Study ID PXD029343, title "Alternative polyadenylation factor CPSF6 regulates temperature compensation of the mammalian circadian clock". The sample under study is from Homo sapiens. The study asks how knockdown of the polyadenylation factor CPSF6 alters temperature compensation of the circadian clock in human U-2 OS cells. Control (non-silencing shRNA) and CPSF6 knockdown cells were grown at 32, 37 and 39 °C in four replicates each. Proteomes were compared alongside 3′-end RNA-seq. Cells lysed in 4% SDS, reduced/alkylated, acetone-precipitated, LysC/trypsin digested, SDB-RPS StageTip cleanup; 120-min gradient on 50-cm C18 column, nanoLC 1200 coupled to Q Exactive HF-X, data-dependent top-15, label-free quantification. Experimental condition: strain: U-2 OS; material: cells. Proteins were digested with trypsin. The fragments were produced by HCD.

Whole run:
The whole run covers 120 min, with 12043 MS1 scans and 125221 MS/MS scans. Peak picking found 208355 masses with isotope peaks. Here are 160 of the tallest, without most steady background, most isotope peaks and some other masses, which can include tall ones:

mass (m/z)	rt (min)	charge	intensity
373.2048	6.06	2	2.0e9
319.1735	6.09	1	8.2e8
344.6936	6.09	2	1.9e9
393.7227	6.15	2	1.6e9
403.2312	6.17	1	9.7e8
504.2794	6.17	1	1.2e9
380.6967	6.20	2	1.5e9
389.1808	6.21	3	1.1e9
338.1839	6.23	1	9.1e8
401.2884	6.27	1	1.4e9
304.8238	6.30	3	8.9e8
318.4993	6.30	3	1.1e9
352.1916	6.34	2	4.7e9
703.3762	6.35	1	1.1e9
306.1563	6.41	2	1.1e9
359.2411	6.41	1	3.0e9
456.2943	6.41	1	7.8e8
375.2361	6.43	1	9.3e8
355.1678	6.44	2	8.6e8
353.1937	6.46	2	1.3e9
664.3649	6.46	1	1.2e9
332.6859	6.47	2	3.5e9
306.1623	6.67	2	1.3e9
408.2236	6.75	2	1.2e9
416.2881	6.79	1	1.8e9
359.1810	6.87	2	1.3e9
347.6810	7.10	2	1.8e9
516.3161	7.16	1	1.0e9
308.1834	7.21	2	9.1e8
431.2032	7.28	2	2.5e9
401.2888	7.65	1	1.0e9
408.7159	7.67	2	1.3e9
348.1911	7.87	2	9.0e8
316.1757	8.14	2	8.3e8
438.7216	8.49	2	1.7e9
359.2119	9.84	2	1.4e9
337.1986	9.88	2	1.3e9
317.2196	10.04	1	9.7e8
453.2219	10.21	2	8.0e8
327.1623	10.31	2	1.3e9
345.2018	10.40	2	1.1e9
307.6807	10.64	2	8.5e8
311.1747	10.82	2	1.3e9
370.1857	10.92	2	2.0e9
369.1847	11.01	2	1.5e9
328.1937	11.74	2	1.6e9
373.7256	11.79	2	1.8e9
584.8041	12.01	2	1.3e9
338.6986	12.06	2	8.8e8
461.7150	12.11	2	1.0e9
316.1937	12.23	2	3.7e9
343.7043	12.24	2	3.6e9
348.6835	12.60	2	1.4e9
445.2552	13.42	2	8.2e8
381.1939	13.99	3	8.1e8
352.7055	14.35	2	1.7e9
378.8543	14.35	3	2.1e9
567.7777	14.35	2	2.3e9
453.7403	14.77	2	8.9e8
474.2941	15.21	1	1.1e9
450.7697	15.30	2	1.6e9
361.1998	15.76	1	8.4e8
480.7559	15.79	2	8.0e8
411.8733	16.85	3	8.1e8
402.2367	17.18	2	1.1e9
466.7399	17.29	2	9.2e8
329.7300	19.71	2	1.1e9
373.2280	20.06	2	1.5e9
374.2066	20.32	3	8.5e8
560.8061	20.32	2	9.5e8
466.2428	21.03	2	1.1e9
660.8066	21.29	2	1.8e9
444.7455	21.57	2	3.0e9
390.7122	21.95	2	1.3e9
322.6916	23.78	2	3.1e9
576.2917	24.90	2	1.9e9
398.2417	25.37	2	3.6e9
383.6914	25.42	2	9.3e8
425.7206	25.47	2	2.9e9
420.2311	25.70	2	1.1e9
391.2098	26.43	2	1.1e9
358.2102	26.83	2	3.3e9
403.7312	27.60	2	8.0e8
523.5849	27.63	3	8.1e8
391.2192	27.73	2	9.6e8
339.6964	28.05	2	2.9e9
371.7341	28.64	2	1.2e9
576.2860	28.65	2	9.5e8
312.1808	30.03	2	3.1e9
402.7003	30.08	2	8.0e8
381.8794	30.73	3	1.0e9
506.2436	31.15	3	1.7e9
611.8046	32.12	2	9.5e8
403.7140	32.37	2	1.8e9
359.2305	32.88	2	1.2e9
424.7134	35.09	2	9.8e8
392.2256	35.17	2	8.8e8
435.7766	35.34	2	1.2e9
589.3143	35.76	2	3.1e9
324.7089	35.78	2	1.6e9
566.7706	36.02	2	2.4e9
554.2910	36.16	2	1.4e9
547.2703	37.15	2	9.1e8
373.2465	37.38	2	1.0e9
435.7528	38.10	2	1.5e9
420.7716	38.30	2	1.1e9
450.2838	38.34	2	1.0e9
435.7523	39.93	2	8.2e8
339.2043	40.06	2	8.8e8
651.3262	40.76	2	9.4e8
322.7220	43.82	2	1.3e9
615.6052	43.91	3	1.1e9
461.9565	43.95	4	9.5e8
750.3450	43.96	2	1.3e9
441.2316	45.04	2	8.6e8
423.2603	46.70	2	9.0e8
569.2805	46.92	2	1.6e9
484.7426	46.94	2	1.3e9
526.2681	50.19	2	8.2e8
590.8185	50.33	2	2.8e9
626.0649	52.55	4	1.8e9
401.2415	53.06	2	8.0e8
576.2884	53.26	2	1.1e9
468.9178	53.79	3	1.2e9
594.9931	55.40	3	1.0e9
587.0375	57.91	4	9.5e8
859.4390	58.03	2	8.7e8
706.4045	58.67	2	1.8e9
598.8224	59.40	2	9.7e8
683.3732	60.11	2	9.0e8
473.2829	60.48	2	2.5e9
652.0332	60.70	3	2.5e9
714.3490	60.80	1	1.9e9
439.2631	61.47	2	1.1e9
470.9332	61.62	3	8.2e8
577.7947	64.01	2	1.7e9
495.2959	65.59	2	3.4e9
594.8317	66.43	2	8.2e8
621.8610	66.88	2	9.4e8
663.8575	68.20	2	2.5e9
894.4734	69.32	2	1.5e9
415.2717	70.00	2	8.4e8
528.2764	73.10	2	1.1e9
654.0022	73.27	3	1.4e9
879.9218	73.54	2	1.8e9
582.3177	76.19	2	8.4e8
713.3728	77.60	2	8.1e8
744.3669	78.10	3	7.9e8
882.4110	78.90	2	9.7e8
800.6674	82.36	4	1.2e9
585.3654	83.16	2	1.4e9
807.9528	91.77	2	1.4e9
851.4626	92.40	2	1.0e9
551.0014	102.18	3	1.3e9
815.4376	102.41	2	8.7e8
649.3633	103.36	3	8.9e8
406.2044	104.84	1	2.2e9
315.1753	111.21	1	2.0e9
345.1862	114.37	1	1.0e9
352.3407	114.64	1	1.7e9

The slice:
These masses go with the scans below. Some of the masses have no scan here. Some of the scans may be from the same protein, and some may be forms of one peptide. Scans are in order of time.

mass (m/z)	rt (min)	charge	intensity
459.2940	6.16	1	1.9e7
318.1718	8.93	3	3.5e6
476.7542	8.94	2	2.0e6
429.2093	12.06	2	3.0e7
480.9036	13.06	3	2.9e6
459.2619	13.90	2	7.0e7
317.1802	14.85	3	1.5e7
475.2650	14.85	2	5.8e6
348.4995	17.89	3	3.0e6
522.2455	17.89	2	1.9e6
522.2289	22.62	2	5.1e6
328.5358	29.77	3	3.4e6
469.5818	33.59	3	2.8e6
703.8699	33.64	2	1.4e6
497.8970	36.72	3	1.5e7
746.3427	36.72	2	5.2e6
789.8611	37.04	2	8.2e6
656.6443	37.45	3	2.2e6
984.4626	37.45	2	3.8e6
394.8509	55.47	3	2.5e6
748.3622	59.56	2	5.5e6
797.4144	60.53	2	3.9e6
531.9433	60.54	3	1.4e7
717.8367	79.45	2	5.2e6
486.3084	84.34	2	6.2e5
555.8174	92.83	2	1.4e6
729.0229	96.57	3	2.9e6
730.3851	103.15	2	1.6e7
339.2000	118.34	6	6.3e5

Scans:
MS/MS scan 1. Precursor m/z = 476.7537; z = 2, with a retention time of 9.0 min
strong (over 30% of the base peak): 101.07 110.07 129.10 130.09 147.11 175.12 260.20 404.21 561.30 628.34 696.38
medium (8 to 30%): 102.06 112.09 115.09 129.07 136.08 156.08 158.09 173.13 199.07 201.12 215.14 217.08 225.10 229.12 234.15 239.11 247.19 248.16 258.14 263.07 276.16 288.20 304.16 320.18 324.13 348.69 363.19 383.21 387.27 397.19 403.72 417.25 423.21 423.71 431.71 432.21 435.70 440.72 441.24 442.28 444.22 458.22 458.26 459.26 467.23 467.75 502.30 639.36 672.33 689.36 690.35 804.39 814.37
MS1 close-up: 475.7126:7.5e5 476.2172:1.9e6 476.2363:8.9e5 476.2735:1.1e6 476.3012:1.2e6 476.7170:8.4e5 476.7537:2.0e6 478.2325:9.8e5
Fragment matches: a2+ = 101.07, Imm-H = 110.07, Imm-R-NH3 = 112.09, b2+ = 129.07, y1-NH3+ = 158.09, y1+ = 175.12, b3-H2O+ = 239.11, y2+ = 288.20, y5++ = 320.18, y6++ = 348.69, y3+ = 387.27, y7-H2O++ = 403.72, y7-NH3++ = 404.21, y8++ = 441.24, precursor-H2O++ = 467.75, y4+ = 502.30, y5+ = 639.36, y6+ = 696.38
Rank 1: AGQGHDVLR
Probability: 0.99
Also possible: nothing close
From: Docking protein 1 (DOK1, Q99704)

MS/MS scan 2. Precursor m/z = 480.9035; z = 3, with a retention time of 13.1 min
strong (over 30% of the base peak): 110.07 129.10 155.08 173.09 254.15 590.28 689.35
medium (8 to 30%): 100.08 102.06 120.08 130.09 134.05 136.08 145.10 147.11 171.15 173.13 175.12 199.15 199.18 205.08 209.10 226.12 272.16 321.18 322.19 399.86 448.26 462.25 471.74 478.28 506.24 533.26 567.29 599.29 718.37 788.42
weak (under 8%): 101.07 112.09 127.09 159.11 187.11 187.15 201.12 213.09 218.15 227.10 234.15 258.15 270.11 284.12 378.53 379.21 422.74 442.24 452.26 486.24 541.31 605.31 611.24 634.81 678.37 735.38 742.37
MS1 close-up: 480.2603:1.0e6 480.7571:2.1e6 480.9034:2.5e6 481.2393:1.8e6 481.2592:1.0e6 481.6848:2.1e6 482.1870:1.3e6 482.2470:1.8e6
Fragment matches: Imm-Q = 101.07, Imm-H = 110.07, Imm-R-NH3 = 112.09, a2+ = 145.10, b2-H2O+ = 155.08, b2+ = 173.09, y1+ = 175.12, b3-H2O+ = 226.12, y10+++ = 399.86, y4-CH4SO+ = 442.24, y8++ = 486.24, y4+ = 506.24, y5-CH4SO+ = 541.31, y10-CH4SO++ = 567.29, y10-H2O++ = 590.28, y10++ = 599.29, y5+ = 605.31, y11++ = 634.81, y6-CH4SO+ = 678.37, y6+ = 742.37
Rank 1: ATAPQ(deam)TQHVSPM(ox)R
Probability: 0.80
Also possible: ATAPQTQ(deam)HVSPM(ox)R (0.15)
The doubt is over which residue is modified.
From: Elongation factor 1-delta (EEF1D, P29692)

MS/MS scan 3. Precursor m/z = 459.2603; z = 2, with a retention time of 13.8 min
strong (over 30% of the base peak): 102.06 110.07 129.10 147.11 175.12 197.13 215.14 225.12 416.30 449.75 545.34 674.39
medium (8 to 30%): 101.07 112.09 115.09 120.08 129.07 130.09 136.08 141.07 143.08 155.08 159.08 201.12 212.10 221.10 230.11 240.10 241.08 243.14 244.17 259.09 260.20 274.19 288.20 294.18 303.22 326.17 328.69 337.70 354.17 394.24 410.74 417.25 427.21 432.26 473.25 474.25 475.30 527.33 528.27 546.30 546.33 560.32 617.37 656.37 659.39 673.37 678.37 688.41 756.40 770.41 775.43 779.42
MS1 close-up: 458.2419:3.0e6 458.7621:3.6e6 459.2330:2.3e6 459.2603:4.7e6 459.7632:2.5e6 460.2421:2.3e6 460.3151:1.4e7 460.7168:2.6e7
Fragment matches: a2+ = 115.09, y1-H2O+ = 129.10, y1-NH3+ = 130.09, b2+ = 143.08, y1+ = 147.11, b3-H2O+ = 212.10, b3+ = 230.11, y2+ = 260.20, y6+ = 546.33, y7+ = 617.37, y8+ = 688.41, y9+ = 775.43
Rank 1: AASAAAAGSLK
Probability: 0.90
Also possible: nothing close
From: Protein ELFN1 (ELFN1, P0C7U0)
Likely co-fragmented peptide: ELEEIRK (2+, m/z 458.76): b2+ = 243.14, y2+ = 303.22, y3+ = 416.30, y4+ = 545.34, y5+ = 674.39, b6+ = 770.41

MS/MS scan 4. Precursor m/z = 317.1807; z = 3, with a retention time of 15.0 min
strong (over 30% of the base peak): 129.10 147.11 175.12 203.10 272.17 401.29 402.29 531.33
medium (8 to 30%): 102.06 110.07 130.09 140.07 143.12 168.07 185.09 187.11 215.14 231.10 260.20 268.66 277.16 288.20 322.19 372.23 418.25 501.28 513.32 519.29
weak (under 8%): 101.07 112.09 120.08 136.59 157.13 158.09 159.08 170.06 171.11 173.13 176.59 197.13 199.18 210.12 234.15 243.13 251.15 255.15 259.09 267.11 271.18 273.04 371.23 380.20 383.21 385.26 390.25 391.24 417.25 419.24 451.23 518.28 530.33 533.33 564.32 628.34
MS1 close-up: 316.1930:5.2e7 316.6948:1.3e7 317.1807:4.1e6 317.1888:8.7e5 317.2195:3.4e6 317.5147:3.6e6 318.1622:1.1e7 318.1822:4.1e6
Fragment matches: Imm-E = 102.06, Imm-H = 110.07, Imm-R-NH3 = 112.09, y2++ = 136.59, a2+ = 157.13, y1-NH3+ = 158.09, y1+ = 175.12, y2-NH3+ = 255.15, y2+ = 272.17, b3+ = 322.19, y6++ = 383.21, b4+ = 451.23, b5+ = 564.32, y5+ = 628.34
Rank 1: ALHELNPR
Probability: 0.99
Also possible: nothing close
From: Queuosine 5'-phosphate N-glycosylase/hydrolase (QNG1, Q5T6V5)

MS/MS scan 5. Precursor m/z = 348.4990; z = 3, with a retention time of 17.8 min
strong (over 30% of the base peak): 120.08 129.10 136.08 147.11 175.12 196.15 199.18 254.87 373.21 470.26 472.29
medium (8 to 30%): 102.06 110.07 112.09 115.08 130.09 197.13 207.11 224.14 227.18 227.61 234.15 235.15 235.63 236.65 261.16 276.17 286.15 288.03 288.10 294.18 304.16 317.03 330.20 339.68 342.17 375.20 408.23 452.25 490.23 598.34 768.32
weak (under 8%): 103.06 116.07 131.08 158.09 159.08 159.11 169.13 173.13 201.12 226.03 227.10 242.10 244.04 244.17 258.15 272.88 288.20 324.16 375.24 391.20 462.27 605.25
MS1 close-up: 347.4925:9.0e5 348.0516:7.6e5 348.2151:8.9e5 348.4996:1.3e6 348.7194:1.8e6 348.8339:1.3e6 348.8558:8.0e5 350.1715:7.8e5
Fragment matches: Imm-E = 102.06, Imm-R-NH3 = 112.09, Imm-F = 120.08, Imm-Y = 136.08, y1-NH3+ = 158.09, y1+ = 175.12, b2+ = 276.17, y2-H2O+ = 286.15, y2+ = 304.16, y3+ = 375.20, y4+ = 490.23, y5+ = 605.25, y6+ = 768.32
Rank 1: FKYDDAER
Probability: 0.99
Also possible: nothing close
From: Elongation factor 1-delta (EEF1D, P29692)

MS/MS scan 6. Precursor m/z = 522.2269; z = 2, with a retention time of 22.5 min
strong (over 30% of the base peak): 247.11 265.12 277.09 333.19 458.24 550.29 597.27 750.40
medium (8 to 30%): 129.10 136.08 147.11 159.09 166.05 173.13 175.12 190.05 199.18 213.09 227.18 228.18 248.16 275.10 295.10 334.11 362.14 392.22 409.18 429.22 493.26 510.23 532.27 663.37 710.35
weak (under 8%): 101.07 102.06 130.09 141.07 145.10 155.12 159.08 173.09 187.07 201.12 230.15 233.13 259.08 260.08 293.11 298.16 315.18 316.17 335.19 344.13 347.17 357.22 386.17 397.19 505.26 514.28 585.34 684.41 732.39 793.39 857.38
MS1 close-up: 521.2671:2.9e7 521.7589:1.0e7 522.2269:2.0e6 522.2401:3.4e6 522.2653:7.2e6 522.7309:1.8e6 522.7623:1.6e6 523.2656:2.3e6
Fragment matches: Imm-E = 102.06, Imm-Y = 136.08, a2+ = 159.08, y1+ = 175.12, b2+ = 187.07, y4-NH3++ = 247.11, b3+ = 334.11, y3+ = 347.17, y4+ = 510.23, y5+ = 597.27, y6+ = 710.35, y7-CH4SO+ = 793.39, y7+ = 857.38
Rank 1: GEM(ox)LSYGDR
Probability: 0.99
Also possible: nothing close
From: Queuosine 5'-phosphate N-glycosylase/hydrolase (QNG1, Q5T6V5)
Likely co-fragmented peptide: EYSIGTGSTK (2+, m/z 521.76): y1+ = 147.11, y2+ = 248.16, b2+ = 293.11, y3+ = 335.19, y4+ = 392.22, y5+ = 493.26, y6+ = 550.29, y7+ = 663.37, y8+ = 750.40

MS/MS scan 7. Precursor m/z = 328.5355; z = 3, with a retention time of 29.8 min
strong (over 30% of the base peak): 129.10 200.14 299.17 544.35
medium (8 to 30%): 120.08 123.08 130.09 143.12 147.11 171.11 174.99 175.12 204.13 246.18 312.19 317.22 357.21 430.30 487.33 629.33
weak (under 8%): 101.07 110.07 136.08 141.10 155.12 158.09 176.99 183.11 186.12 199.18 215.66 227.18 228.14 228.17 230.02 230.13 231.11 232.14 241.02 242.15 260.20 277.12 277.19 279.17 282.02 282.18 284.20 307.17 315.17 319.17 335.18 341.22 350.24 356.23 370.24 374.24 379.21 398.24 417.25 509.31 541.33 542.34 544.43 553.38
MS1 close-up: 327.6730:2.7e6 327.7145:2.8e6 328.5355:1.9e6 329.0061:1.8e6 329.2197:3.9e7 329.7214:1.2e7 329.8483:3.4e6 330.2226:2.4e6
Fragment matches: y1-NH3+ = 158.09, y1+ = 175.12, a2+ = 199.18, b2+ = 227.18, y5++ = 315.17, y6++ = 379.21, y3+ = 417.25, y5+ = 629.33
Rank 1: LLKPDIER
Probability: 0.90
Also possible: nothing close
From: Transcription elongation factor, mitochondrial (TEFM, Q96QE5)

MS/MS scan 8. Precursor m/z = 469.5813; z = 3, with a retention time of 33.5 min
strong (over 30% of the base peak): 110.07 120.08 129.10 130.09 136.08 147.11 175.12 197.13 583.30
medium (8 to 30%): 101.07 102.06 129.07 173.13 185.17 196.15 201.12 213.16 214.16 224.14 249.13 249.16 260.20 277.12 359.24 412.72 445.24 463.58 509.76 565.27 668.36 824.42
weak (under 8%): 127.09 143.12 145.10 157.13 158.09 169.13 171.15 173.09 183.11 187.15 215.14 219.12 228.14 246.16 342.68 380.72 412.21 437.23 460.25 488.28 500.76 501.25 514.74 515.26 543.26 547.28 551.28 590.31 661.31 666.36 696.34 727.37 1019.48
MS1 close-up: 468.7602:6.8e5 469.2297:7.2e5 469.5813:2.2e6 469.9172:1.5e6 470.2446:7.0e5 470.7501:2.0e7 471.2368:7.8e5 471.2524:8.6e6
Fragment matches: a1+ = 101.07, Imm-E = 102.06, Imm-F = 120.08, y1-H2O+ = 129.10, y1-NH3+ = 130.09, y1+ = 147.11, a2+ = 214.16, b2-H2O+ = 224.14, y2+ = 260.20, y6++ = 380.72, y7++ = 445.24, precursor-H2O+++ = 463.58, y8-H2O++ = 500.76, y8-NH3++ = 501.25, y8++ = 509.76, b8-H2O++ = 514.74, b9-H2O++ = 565.27, y9++ = 583.30
Rank 1: QIFEENRETLK
Probability: 0.99
Also possible: nothing close
From: Transmembrane protein 208 (TMEM208, Q9BTX3)

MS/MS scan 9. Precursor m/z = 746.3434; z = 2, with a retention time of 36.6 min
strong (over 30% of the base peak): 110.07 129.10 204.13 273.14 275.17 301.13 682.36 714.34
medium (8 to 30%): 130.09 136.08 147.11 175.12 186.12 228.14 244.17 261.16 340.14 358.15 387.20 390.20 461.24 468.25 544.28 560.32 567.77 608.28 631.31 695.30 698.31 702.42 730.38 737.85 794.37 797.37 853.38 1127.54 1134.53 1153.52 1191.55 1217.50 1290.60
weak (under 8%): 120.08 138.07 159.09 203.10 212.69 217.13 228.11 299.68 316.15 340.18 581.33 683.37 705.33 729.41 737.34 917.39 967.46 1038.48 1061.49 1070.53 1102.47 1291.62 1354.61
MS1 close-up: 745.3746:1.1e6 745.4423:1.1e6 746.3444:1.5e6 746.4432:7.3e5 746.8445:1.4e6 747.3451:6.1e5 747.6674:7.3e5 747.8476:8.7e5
Fragment matches: Imm-H = 110.07, y1-H2O+ = 129.10, y1-NH3+ = 130.09, Imm-Y = 136.08, y1+ = 147.11, Imm-W = 159.09, y2-H2O+ = 186.12, y2+ = 204.13, a2+ = 273.14, y3+ = 275.17, b2+ = 301.13, b3-H2O+ = 340.14, b3+ = 358.15, y4+ = 390.20, y5+ = 461.24, y11++ = 567.77, y6+ = 608.28, y7-CH4SO+ = 631.31, y7+ = 695.30, b6+ = 698.31, precursor-CH4SO++ = 714.34, precursor-H2O++ = 737.34, y8+ = 794.37, b7+ = 797.37, b10-CH4SO+ = 1038.48, y11-CH4SO+ = 1070.53, b10+ = 1102.47, y12-CH4SO+ = 1127.54, y11+ = 1134.53, y12+ = 1191.55, b11+ = 1217.50, y13+ = 1354.61
Rank 1: HYGPGWVSM(ox)AN(deam)AGK
Probability: 0.99
Also possible: nothing close
From: Peptidyl-prolyl cis-trans isomerase B (PPIB, P23284)

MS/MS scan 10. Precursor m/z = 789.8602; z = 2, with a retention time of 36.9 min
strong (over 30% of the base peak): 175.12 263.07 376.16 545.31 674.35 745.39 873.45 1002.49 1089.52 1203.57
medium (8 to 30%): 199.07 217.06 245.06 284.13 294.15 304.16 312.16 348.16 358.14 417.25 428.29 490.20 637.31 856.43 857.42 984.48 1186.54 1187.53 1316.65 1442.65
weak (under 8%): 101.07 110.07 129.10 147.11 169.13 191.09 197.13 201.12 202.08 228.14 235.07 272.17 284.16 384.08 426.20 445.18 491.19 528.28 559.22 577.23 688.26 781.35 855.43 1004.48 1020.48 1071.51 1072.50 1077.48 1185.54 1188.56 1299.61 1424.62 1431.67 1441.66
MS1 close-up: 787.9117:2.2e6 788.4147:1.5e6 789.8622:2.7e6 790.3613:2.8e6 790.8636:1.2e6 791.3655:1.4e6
Fragment matches: Imm-Q = 101.07, y1+ = 175.12, b2-CH4SO+ = 199.07, int. NS = 202.08, int. LN = 228.14, a2+ = 235.07, b2-H2O+ = 245.06, b2+ = 263.07, y2+ = 304.16, b3-CH4SO+ = 312.16, a3+ = 348.16, b3-H2O+ = 358.14, b3+ = 376.16, y3+ = 417.25, b4-CH4SO+ = 426.20, b4+ = 490.20, y4-NH3+ = 528.28, y4+ = 545.31, b5-H2O+ = 559.22, b5+ = 577.23, y5+ = 674.35, b6-H2O+ = 688.26, y6+ = 745.39, precursor-NH3++ = 781.35, y7-H2O+ = 855.43, y7+ = 873.45, y8-H2O+ = 984.48, y8+ = 1002.49, y9-H2O+ = 1071.51, y9-NH3+ = 1072.50, y9+ = 1089.52, y10-NH3+ = 1186.54, y10+ = 1203.57, y11-NH3+ = 1299.61, y11+ = 1316.65, y12+ = 1431.67
Rank 1: M(ox)DLNSEQAEQLER
Probability: 0.99
Also possible: nothing close
From: Protein FAM98B (FAM98B, Q52LJ0)

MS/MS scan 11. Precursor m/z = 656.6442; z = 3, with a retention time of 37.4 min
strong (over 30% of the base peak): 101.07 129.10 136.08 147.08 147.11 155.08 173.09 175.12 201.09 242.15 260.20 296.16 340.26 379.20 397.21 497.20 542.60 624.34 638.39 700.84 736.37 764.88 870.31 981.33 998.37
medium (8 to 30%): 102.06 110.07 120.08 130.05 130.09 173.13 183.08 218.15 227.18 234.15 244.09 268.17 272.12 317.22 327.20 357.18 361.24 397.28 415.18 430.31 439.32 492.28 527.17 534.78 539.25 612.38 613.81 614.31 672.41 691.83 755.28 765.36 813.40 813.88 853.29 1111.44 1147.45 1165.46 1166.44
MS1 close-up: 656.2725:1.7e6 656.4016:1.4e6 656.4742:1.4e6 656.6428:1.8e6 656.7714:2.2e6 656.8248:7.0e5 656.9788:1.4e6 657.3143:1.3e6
Fragment matches: Imm-Q = 101.07, Imm-E = 102.06, Imm-H = 110.07, y1+ = 175.12, b6+ = 497.20, y10++ = 534.78, y12++ = 613.81, y6+ = 672.41, y14++ = 700.84, y15++ = 736.37, y16++ = 764.88, y17++ = 813.40
Rank 1: (pyro)-QSSGPGASSGTSGDHGELVVR
Probability: 0.90
Also possible: nothing close
From: a variant or close relative of Elongation factor 1-delta (EEF1D, P29692)

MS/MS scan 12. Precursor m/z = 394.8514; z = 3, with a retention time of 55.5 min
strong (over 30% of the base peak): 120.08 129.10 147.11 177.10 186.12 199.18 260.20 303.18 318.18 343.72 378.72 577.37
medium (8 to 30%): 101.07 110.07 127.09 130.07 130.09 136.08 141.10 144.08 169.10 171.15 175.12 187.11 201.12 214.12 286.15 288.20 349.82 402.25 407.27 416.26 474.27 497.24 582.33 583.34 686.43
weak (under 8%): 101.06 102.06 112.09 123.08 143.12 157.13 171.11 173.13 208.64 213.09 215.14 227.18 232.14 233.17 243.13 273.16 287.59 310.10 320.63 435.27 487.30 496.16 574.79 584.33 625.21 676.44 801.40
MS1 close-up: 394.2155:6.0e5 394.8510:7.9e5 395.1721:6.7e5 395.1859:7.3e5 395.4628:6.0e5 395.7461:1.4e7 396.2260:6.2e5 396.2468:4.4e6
Fragment matches: Imm-Q = 101.07, Imm-E = 102.06, Imm-R-NH3 = 112.09, a2+ = 173.13, y1+ = 175.12, b2+ = 201.12, y3++ = 208.64, y2-NH3+ = 286.15, y2+ = 303.18, y3+ = 416.26, y4+ = 487.30, b4+ = 496.16, b5+ = 625.21
Rank 1: LSELEAALQR with an iron(III) ion in place of three protons (+52.911 Da); the site is not settled
Probability: 0.40
Also possible: other (0.60)
From: Keratin, type II cytoskeletal 8 (KRT8, P05787) (or a close relative), if the peptide is right

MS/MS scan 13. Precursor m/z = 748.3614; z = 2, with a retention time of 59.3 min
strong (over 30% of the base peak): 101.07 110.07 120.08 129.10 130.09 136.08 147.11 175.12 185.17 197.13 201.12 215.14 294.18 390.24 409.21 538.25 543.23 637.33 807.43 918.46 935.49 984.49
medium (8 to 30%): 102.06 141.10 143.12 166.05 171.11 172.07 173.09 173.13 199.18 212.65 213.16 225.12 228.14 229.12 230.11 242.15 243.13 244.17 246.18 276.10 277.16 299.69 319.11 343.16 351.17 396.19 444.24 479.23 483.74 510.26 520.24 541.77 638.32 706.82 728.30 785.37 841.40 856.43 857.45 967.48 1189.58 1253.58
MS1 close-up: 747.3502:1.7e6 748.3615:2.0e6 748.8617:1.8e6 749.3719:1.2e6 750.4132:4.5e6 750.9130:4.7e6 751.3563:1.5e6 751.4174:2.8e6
Fragment matches: Imm-Q = 101.07, a1+ = 102.06, Imm-F = 120.08, y1-H2O+ = 129.10, y1-NH3+ = 130.09, int. LG-CO = 143.12, y1+ = 147.11, int. LG = 171.11, int. GN = 172.07, int. LV-CO = 185.17, int. VE-CO = 201.12, int. LV = 213.16, a2+ = 215.14, b2-H2O+ = 225.12, int. VE = 229.12, b2+ = 243.13, int. M(ox)Q = 276.10, y2-NH3+ = 277.16, y2+ = 294.18, int. GNM(ox) = 319.11, b4-H2O+ = 396.19, y3+ = 409.21, y4-H2O+ = 520.24, y4+ = 538.25, y9++ = 541.77, b5-H2O+ = 543.23, y5+ = 637.33, b7-H2O+ = 728.30, y7+ = 807.43, b8-H2O+ = 841.40, y8-NH3+ = 918.46, y8+ = 935.49, y11+ = 1253.58
Rank 1: ELGNM(ox)QGLVEDFK
Probability: 0.99
Also possible: nothing close
From: Keratin, type II cytoskeletal 8 (KRT8, P05787) (or a close relative)

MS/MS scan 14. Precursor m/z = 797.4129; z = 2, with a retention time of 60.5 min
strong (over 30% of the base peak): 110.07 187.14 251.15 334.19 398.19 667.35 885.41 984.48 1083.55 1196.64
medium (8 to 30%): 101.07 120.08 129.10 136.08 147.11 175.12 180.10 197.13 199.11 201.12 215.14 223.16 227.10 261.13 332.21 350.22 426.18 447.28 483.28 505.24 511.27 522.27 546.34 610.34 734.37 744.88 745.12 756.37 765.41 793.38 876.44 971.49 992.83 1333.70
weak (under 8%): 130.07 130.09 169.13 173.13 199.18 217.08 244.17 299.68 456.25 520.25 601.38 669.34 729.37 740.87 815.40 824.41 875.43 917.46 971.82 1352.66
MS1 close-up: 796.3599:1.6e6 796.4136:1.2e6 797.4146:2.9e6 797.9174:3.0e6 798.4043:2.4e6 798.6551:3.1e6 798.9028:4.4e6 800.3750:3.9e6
Fragment matches: Imm-H = 110.07, Imm-F = 120.08, Imm-Y = 136.08, y1+ = 175.12, b2-CH4SO+ = 197.13, int. ES = 217.08, int. HL-CO = 223.16, int. HL = 251.15, b2+ = 261.13, b3-CH4SO+ = 334.19, int. HLV = 350.22, b3+ = 398.19, b4-CH4SO+ = 447.28, a4+ = 483.28, y4-NH3+ = 505.24, b4+ = 511.27, y4+ = 522.27, b5-CH4SO+ = 546.34, b5+ = 610.34, y11++ = 667.35, y5+ = 669.34, y12++ = 740.87, y6+ = 756.37, precursor-CH4SO++ = 765.41, y7+ = 885.41, y8+ = 984.48, y9+ = 1083.55, y10+ = 1196.64, y11+ = 1333.70
Rank 1: LM(ox)HLVVESFPSYR
Probability: 0.99
Also possible: nothing close
From: Queuosine 5'-phosphate N-glycosylase/hydrolase (QNG1, Q5T6V5)

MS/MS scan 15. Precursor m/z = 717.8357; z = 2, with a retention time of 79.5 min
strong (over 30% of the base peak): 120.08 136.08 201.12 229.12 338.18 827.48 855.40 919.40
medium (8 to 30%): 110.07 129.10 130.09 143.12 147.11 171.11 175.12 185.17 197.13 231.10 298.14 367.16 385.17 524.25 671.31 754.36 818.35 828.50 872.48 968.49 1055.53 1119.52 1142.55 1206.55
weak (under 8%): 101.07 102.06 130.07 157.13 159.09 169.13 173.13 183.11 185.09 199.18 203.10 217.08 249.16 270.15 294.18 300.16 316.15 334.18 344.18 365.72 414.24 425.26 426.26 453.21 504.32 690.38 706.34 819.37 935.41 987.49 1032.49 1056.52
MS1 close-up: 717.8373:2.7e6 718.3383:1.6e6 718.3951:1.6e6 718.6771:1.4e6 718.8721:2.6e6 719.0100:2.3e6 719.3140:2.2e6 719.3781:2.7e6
Fragment matches: Imm-F = 120.08, Imm-Y = 136.08, y1+ = 175.12, a2+ = 201.12, b2+ = 229.12, b3-H2O+ = 298.14, b3+ = 316.15, y2+ = 338.18, b4-H2O+ = 385.17, y3+ = 453.21, y4+ = 524.25, y5+ = 671.31, y6-CH4SO+ = 754.36, y6+ = 818.35, y7-CH4SO+ = 855.40, y7+ = 919.40, y8-CH4SO+ = 968.49, y8+ = 1032.49, y9+ = 1119.52, y10-CH4SO+ = 1142.55, y10+ = 1206.55
Rank 1: DISSITM(ox)FADYR
Probability: 0.99
Also possible: nothing close
From: Queuosine 5'-phosphate N-glycosylase/hydrolase (QNG1, Q5T6V5)

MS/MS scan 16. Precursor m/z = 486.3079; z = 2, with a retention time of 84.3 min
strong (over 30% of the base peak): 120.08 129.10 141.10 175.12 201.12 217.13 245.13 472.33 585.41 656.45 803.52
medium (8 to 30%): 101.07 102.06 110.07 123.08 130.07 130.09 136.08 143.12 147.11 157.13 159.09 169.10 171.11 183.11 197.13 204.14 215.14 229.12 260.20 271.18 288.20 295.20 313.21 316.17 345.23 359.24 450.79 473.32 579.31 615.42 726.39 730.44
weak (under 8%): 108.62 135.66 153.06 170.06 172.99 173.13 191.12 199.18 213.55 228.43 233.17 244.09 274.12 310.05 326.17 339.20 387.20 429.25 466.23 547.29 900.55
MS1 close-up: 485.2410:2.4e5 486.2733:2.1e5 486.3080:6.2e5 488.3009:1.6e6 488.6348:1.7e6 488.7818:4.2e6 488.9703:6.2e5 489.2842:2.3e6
Fragment matches: Imm-F = 120.08, a2+ = 141.10, b2+ = 169.10, y1+ = 175.12, int. PF-CO = 217.13, int. PF = 245.13, y2-NH3+ = 271.18, y2+ = 288.20, b3+ = 316.17, y3+ = 359.24, y8++ = 450.79, y4+ = 472.33, y5+ = 585.41, y6+ = 656.45, y7+ = 803.52
Rank 1: APFALLALR
Probability: 0.99
Also possible: nothing close
From: F-box/LRR-repeat protein 8 (FBXL8, Q96CD0)

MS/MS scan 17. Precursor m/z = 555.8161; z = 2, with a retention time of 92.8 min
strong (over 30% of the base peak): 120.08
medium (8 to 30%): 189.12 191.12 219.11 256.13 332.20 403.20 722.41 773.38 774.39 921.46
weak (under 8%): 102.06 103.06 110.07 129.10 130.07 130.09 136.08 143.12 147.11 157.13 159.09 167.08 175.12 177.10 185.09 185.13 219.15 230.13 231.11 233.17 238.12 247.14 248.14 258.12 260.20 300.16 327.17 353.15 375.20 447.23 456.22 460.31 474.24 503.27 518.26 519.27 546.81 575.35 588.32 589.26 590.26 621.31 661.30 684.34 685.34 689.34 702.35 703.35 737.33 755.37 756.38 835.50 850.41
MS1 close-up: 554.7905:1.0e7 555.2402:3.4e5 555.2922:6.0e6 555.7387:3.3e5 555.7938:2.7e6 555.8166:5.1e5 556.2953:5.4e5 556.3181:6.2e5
Fragment matches: Imm-F = 120.08, y1-H2O+ = 129.10, y1-NH3+ = 130.09, y1+ = 147.11, a2+ = 248.14, b2-H2O+ = 258.12, y2+ = 260.20, y4+ = 460.31, b4-NH3+ = 519.27, precursor-H2O++ = 546.81, y5+ = 575.35, y6+ = 722.41, y7+ = 835.50
Rank 1: QFLFDSILK
Probability: 0.99
Also possible: nothing close
From: Transcription elongation factor, mitochondrial (TEFM, Q96QE5)

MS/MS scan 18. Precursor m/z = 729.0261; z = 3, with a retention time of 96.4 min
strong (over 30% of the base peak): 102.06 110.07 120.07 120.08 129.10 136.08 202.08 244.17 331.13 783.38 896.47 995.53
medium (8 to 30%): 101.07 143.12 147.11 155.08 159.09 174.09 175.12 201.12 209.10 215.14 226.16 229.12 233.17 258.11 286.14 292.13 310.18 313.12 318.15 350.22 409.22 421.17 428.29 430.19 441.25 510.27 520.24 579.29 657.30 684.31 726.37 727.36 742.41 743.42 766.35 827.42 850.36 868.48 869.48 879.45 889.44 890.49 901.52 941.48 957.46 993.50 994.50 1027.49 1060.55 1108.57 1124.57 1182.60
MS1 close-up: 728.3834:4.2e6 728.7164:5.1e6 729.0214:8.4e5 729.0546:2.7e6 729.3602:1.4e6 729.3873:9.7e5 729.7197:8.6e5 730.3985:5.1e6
Fragment matches: Imm-Q = 101.07, Imm-E = 102.06, Imm-F = 120.08, y1-H2O+ = 129.10, Imm-Y = 136.08, y1+ = 147.11, a2+ = 174.09, b2+ = 202.08, y2-H2O+ = 226.16, y2+ = 244.17, b3-H2O+ = 313.12, b3+ = 331.13, int. YQE = 421.17, b4+ = 430.19, y9-H2O++ = 510.27, int. EVYQ = 520.24, y7+ = 743.42, b7+ = 850.36, y8+ = 890.49, y18-NH3++ = 1027.49, y10+ = 1108.57
Rank 1: NSEVYQEVQAM(ox)FDTLGIPK
Probability: 0.99
Also possible: nothing close
From: Protein FAM98B (FAM98B, Q52LJ0)

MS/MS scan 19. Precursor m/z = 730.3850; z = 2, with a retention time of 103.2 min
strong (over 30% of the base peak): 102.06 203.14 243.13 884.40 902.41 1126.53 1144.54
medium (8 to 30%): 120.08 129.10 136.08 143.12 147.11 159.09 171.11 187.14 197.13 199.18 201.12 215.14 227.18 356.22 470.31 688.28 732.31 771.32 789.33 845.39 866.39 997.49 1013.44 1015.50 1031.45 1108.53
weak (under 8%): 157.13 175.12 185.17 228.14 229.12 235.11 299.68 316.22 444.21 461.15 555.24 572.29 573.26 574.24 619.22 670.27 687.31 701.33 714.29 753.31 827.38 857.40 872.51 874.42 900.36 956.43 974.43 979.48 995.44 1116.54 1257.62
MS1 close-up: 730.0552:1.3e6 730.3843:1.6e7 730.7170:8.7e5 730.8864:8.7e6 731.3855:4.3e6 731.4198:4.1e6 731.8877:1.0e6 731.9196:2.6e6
Fragment matches: Imm-E = 102.06, a2+ = 143.12, b2+ = 171.11, int. TL-CO = 187.14, int. TL-H2O = 197.13, int. LI-CO = 199.18, y2+ = 203.14, int. TL = 215.14, int. LI = 227.18, b3+ = 228.14, int. IE = 243.13, y3+ = 316.22, int. LIE = 356.22, b5+ = 444.21, int. TDED = 461.15, b6-H2O+ = 555.24, b6+ = 573.26, b7-H2O+ = 670.27, b7+ = 688.28, b8-H2O+ = 771.32, b8+ = 789.33, a9+ = 874.42, b9-H2O+ = 884.40, b9+ = 902.41, b10-H2O+ = 997.49, b10+ = 1015.50, b11-H2O+ = 1126.53, b11+ = 1144.54, b12+ = 1257.62
Rank 1: GLGTDEDTLIEILA
Probability: 0.99
Also possible: nothing close
From: Annexin A1 (ANXA1, P04083)

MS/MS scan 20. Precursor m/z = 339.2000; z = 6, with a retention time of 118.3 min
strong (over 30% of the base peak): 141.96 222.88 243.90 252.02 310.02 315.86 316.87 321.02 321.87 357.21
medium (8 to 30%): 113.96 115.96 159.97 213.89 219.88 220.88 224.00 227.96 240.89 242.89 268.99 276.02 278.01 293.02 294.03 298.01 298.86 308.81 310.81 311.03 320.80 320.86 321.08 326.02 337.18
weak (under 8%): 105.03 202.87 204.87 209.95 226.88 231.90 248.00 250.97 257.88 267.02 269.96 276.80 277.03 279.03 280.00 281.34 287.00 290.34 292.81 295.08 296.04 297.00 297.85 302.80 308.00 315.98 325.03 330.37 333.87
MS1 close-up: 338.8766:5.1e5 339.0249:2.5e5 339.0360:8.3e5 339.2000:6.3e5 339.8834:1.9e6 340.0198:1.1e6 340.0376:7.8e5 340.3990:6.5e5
Fragment matches: nothing assigned
Rank 1: no confident match

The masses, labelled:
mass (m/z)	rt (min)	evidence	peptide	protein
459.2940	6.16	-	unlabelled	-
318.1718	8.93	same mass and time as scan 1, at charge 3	AGQGHDVLR	DOK1
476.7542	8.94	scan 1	AGQGHDVLR	DOK1
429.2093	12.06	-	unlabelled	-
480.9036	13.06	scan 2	ATAPQ(deam)TQHVSPM(ox)R (site uncertain)	EEF1D
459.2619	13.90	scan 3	AASAAAAGSLK	ELFN1
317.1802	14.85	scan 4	ALHELNPR	QNG1
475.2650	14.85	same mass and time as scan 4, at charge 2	ALHELNPR	QNG1
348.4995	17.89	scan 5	FKYDDAER	EEF1D
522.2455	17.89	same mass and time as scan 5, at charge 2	FKYDDAER	EEF1D
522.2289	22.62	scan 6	GEM(ox)LSYGDR	QNG1
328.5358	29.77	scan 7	LLKPDIER	TEFM
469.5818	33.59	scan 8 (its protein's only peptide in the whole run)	QIFEENRETLK	TMEM208 (rests on one peptide)
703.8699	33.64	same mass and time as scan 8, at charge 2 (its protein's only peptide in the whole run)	QIFEENRETLK	TMEM208 (rests on one peptide)
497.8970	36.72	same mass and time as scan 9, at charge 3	HYGPGWVSM(ox)AN(deam)AGK	PPIB
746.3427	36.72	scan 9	HYGPGWVSM(ox)AN(deam)AGK	PPIB
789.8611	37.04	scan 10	M(ox)DLNSEQAEQLER	FAM98B
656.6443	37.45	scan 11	(pyro)-QSSGPGASSGTSGDHGELVVR	a variant or close relative of EEF1D
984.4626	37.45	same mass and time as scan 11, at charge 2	(pyro)-QSSGPGASSGTSGDHGELVVR	a variant or close relative of EEF1D
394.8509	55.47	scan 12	LSELEAALQR plus an iron(III) ion in place of three protons (+52.911 Da), site not determined (only a guess)	KRT8 (or a close relative), if the peptide is right
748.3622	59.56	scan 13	ELGNM(ox)QGLVEDFK	KRT8 (or a close relative)
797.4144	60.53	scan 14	LM(ox)HLVVESFPSYR	QNG1
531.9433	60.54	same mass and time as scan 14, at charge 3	LM(ox)HLVVESFPSYR	QNG1
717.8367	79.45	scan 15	DISSITM(ox)FADYR	QNG1
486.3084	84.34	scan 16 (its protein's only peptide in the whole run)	APFALLALR	FBXL8 (rests on one peptide)
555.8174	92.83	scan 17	QFLFDSILK	TEFM
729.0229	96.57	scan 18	NSEVYQEVQAM(ox)FDTLGIPK	FAM98B
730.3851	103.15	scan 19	GLGTDEDTLIEILA	ANXA1
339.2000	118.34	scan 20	unlabelled	-

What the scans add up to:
- Scans 2, 5 and 11: 3 peptides of Elongation factor 1-delta (EEF1D, P29692) or of its close relatives.
- Scans 4, 6, 14 and 15: 4 peptides of Queuosine 5'-phosphate N-glycosylase/hydrolase (QNG1, Q5T6V5). These scans cover residues 51-58, 181-193, 230-241 and 265-273 of its 341 residues.
- Scans 7 and 17: 2 peptides of Transcription elongation factor, mitochondrial (TEFM, Q96QE5). These scans cover residues 154-161 and 302-310 of its 360 residues.
- Scans 10 and 18: 2 peptides of Protein FAM98B (FAM98B, Q52LJ0). These scans cover residues 143-161 and 197-209 of its 433 residues.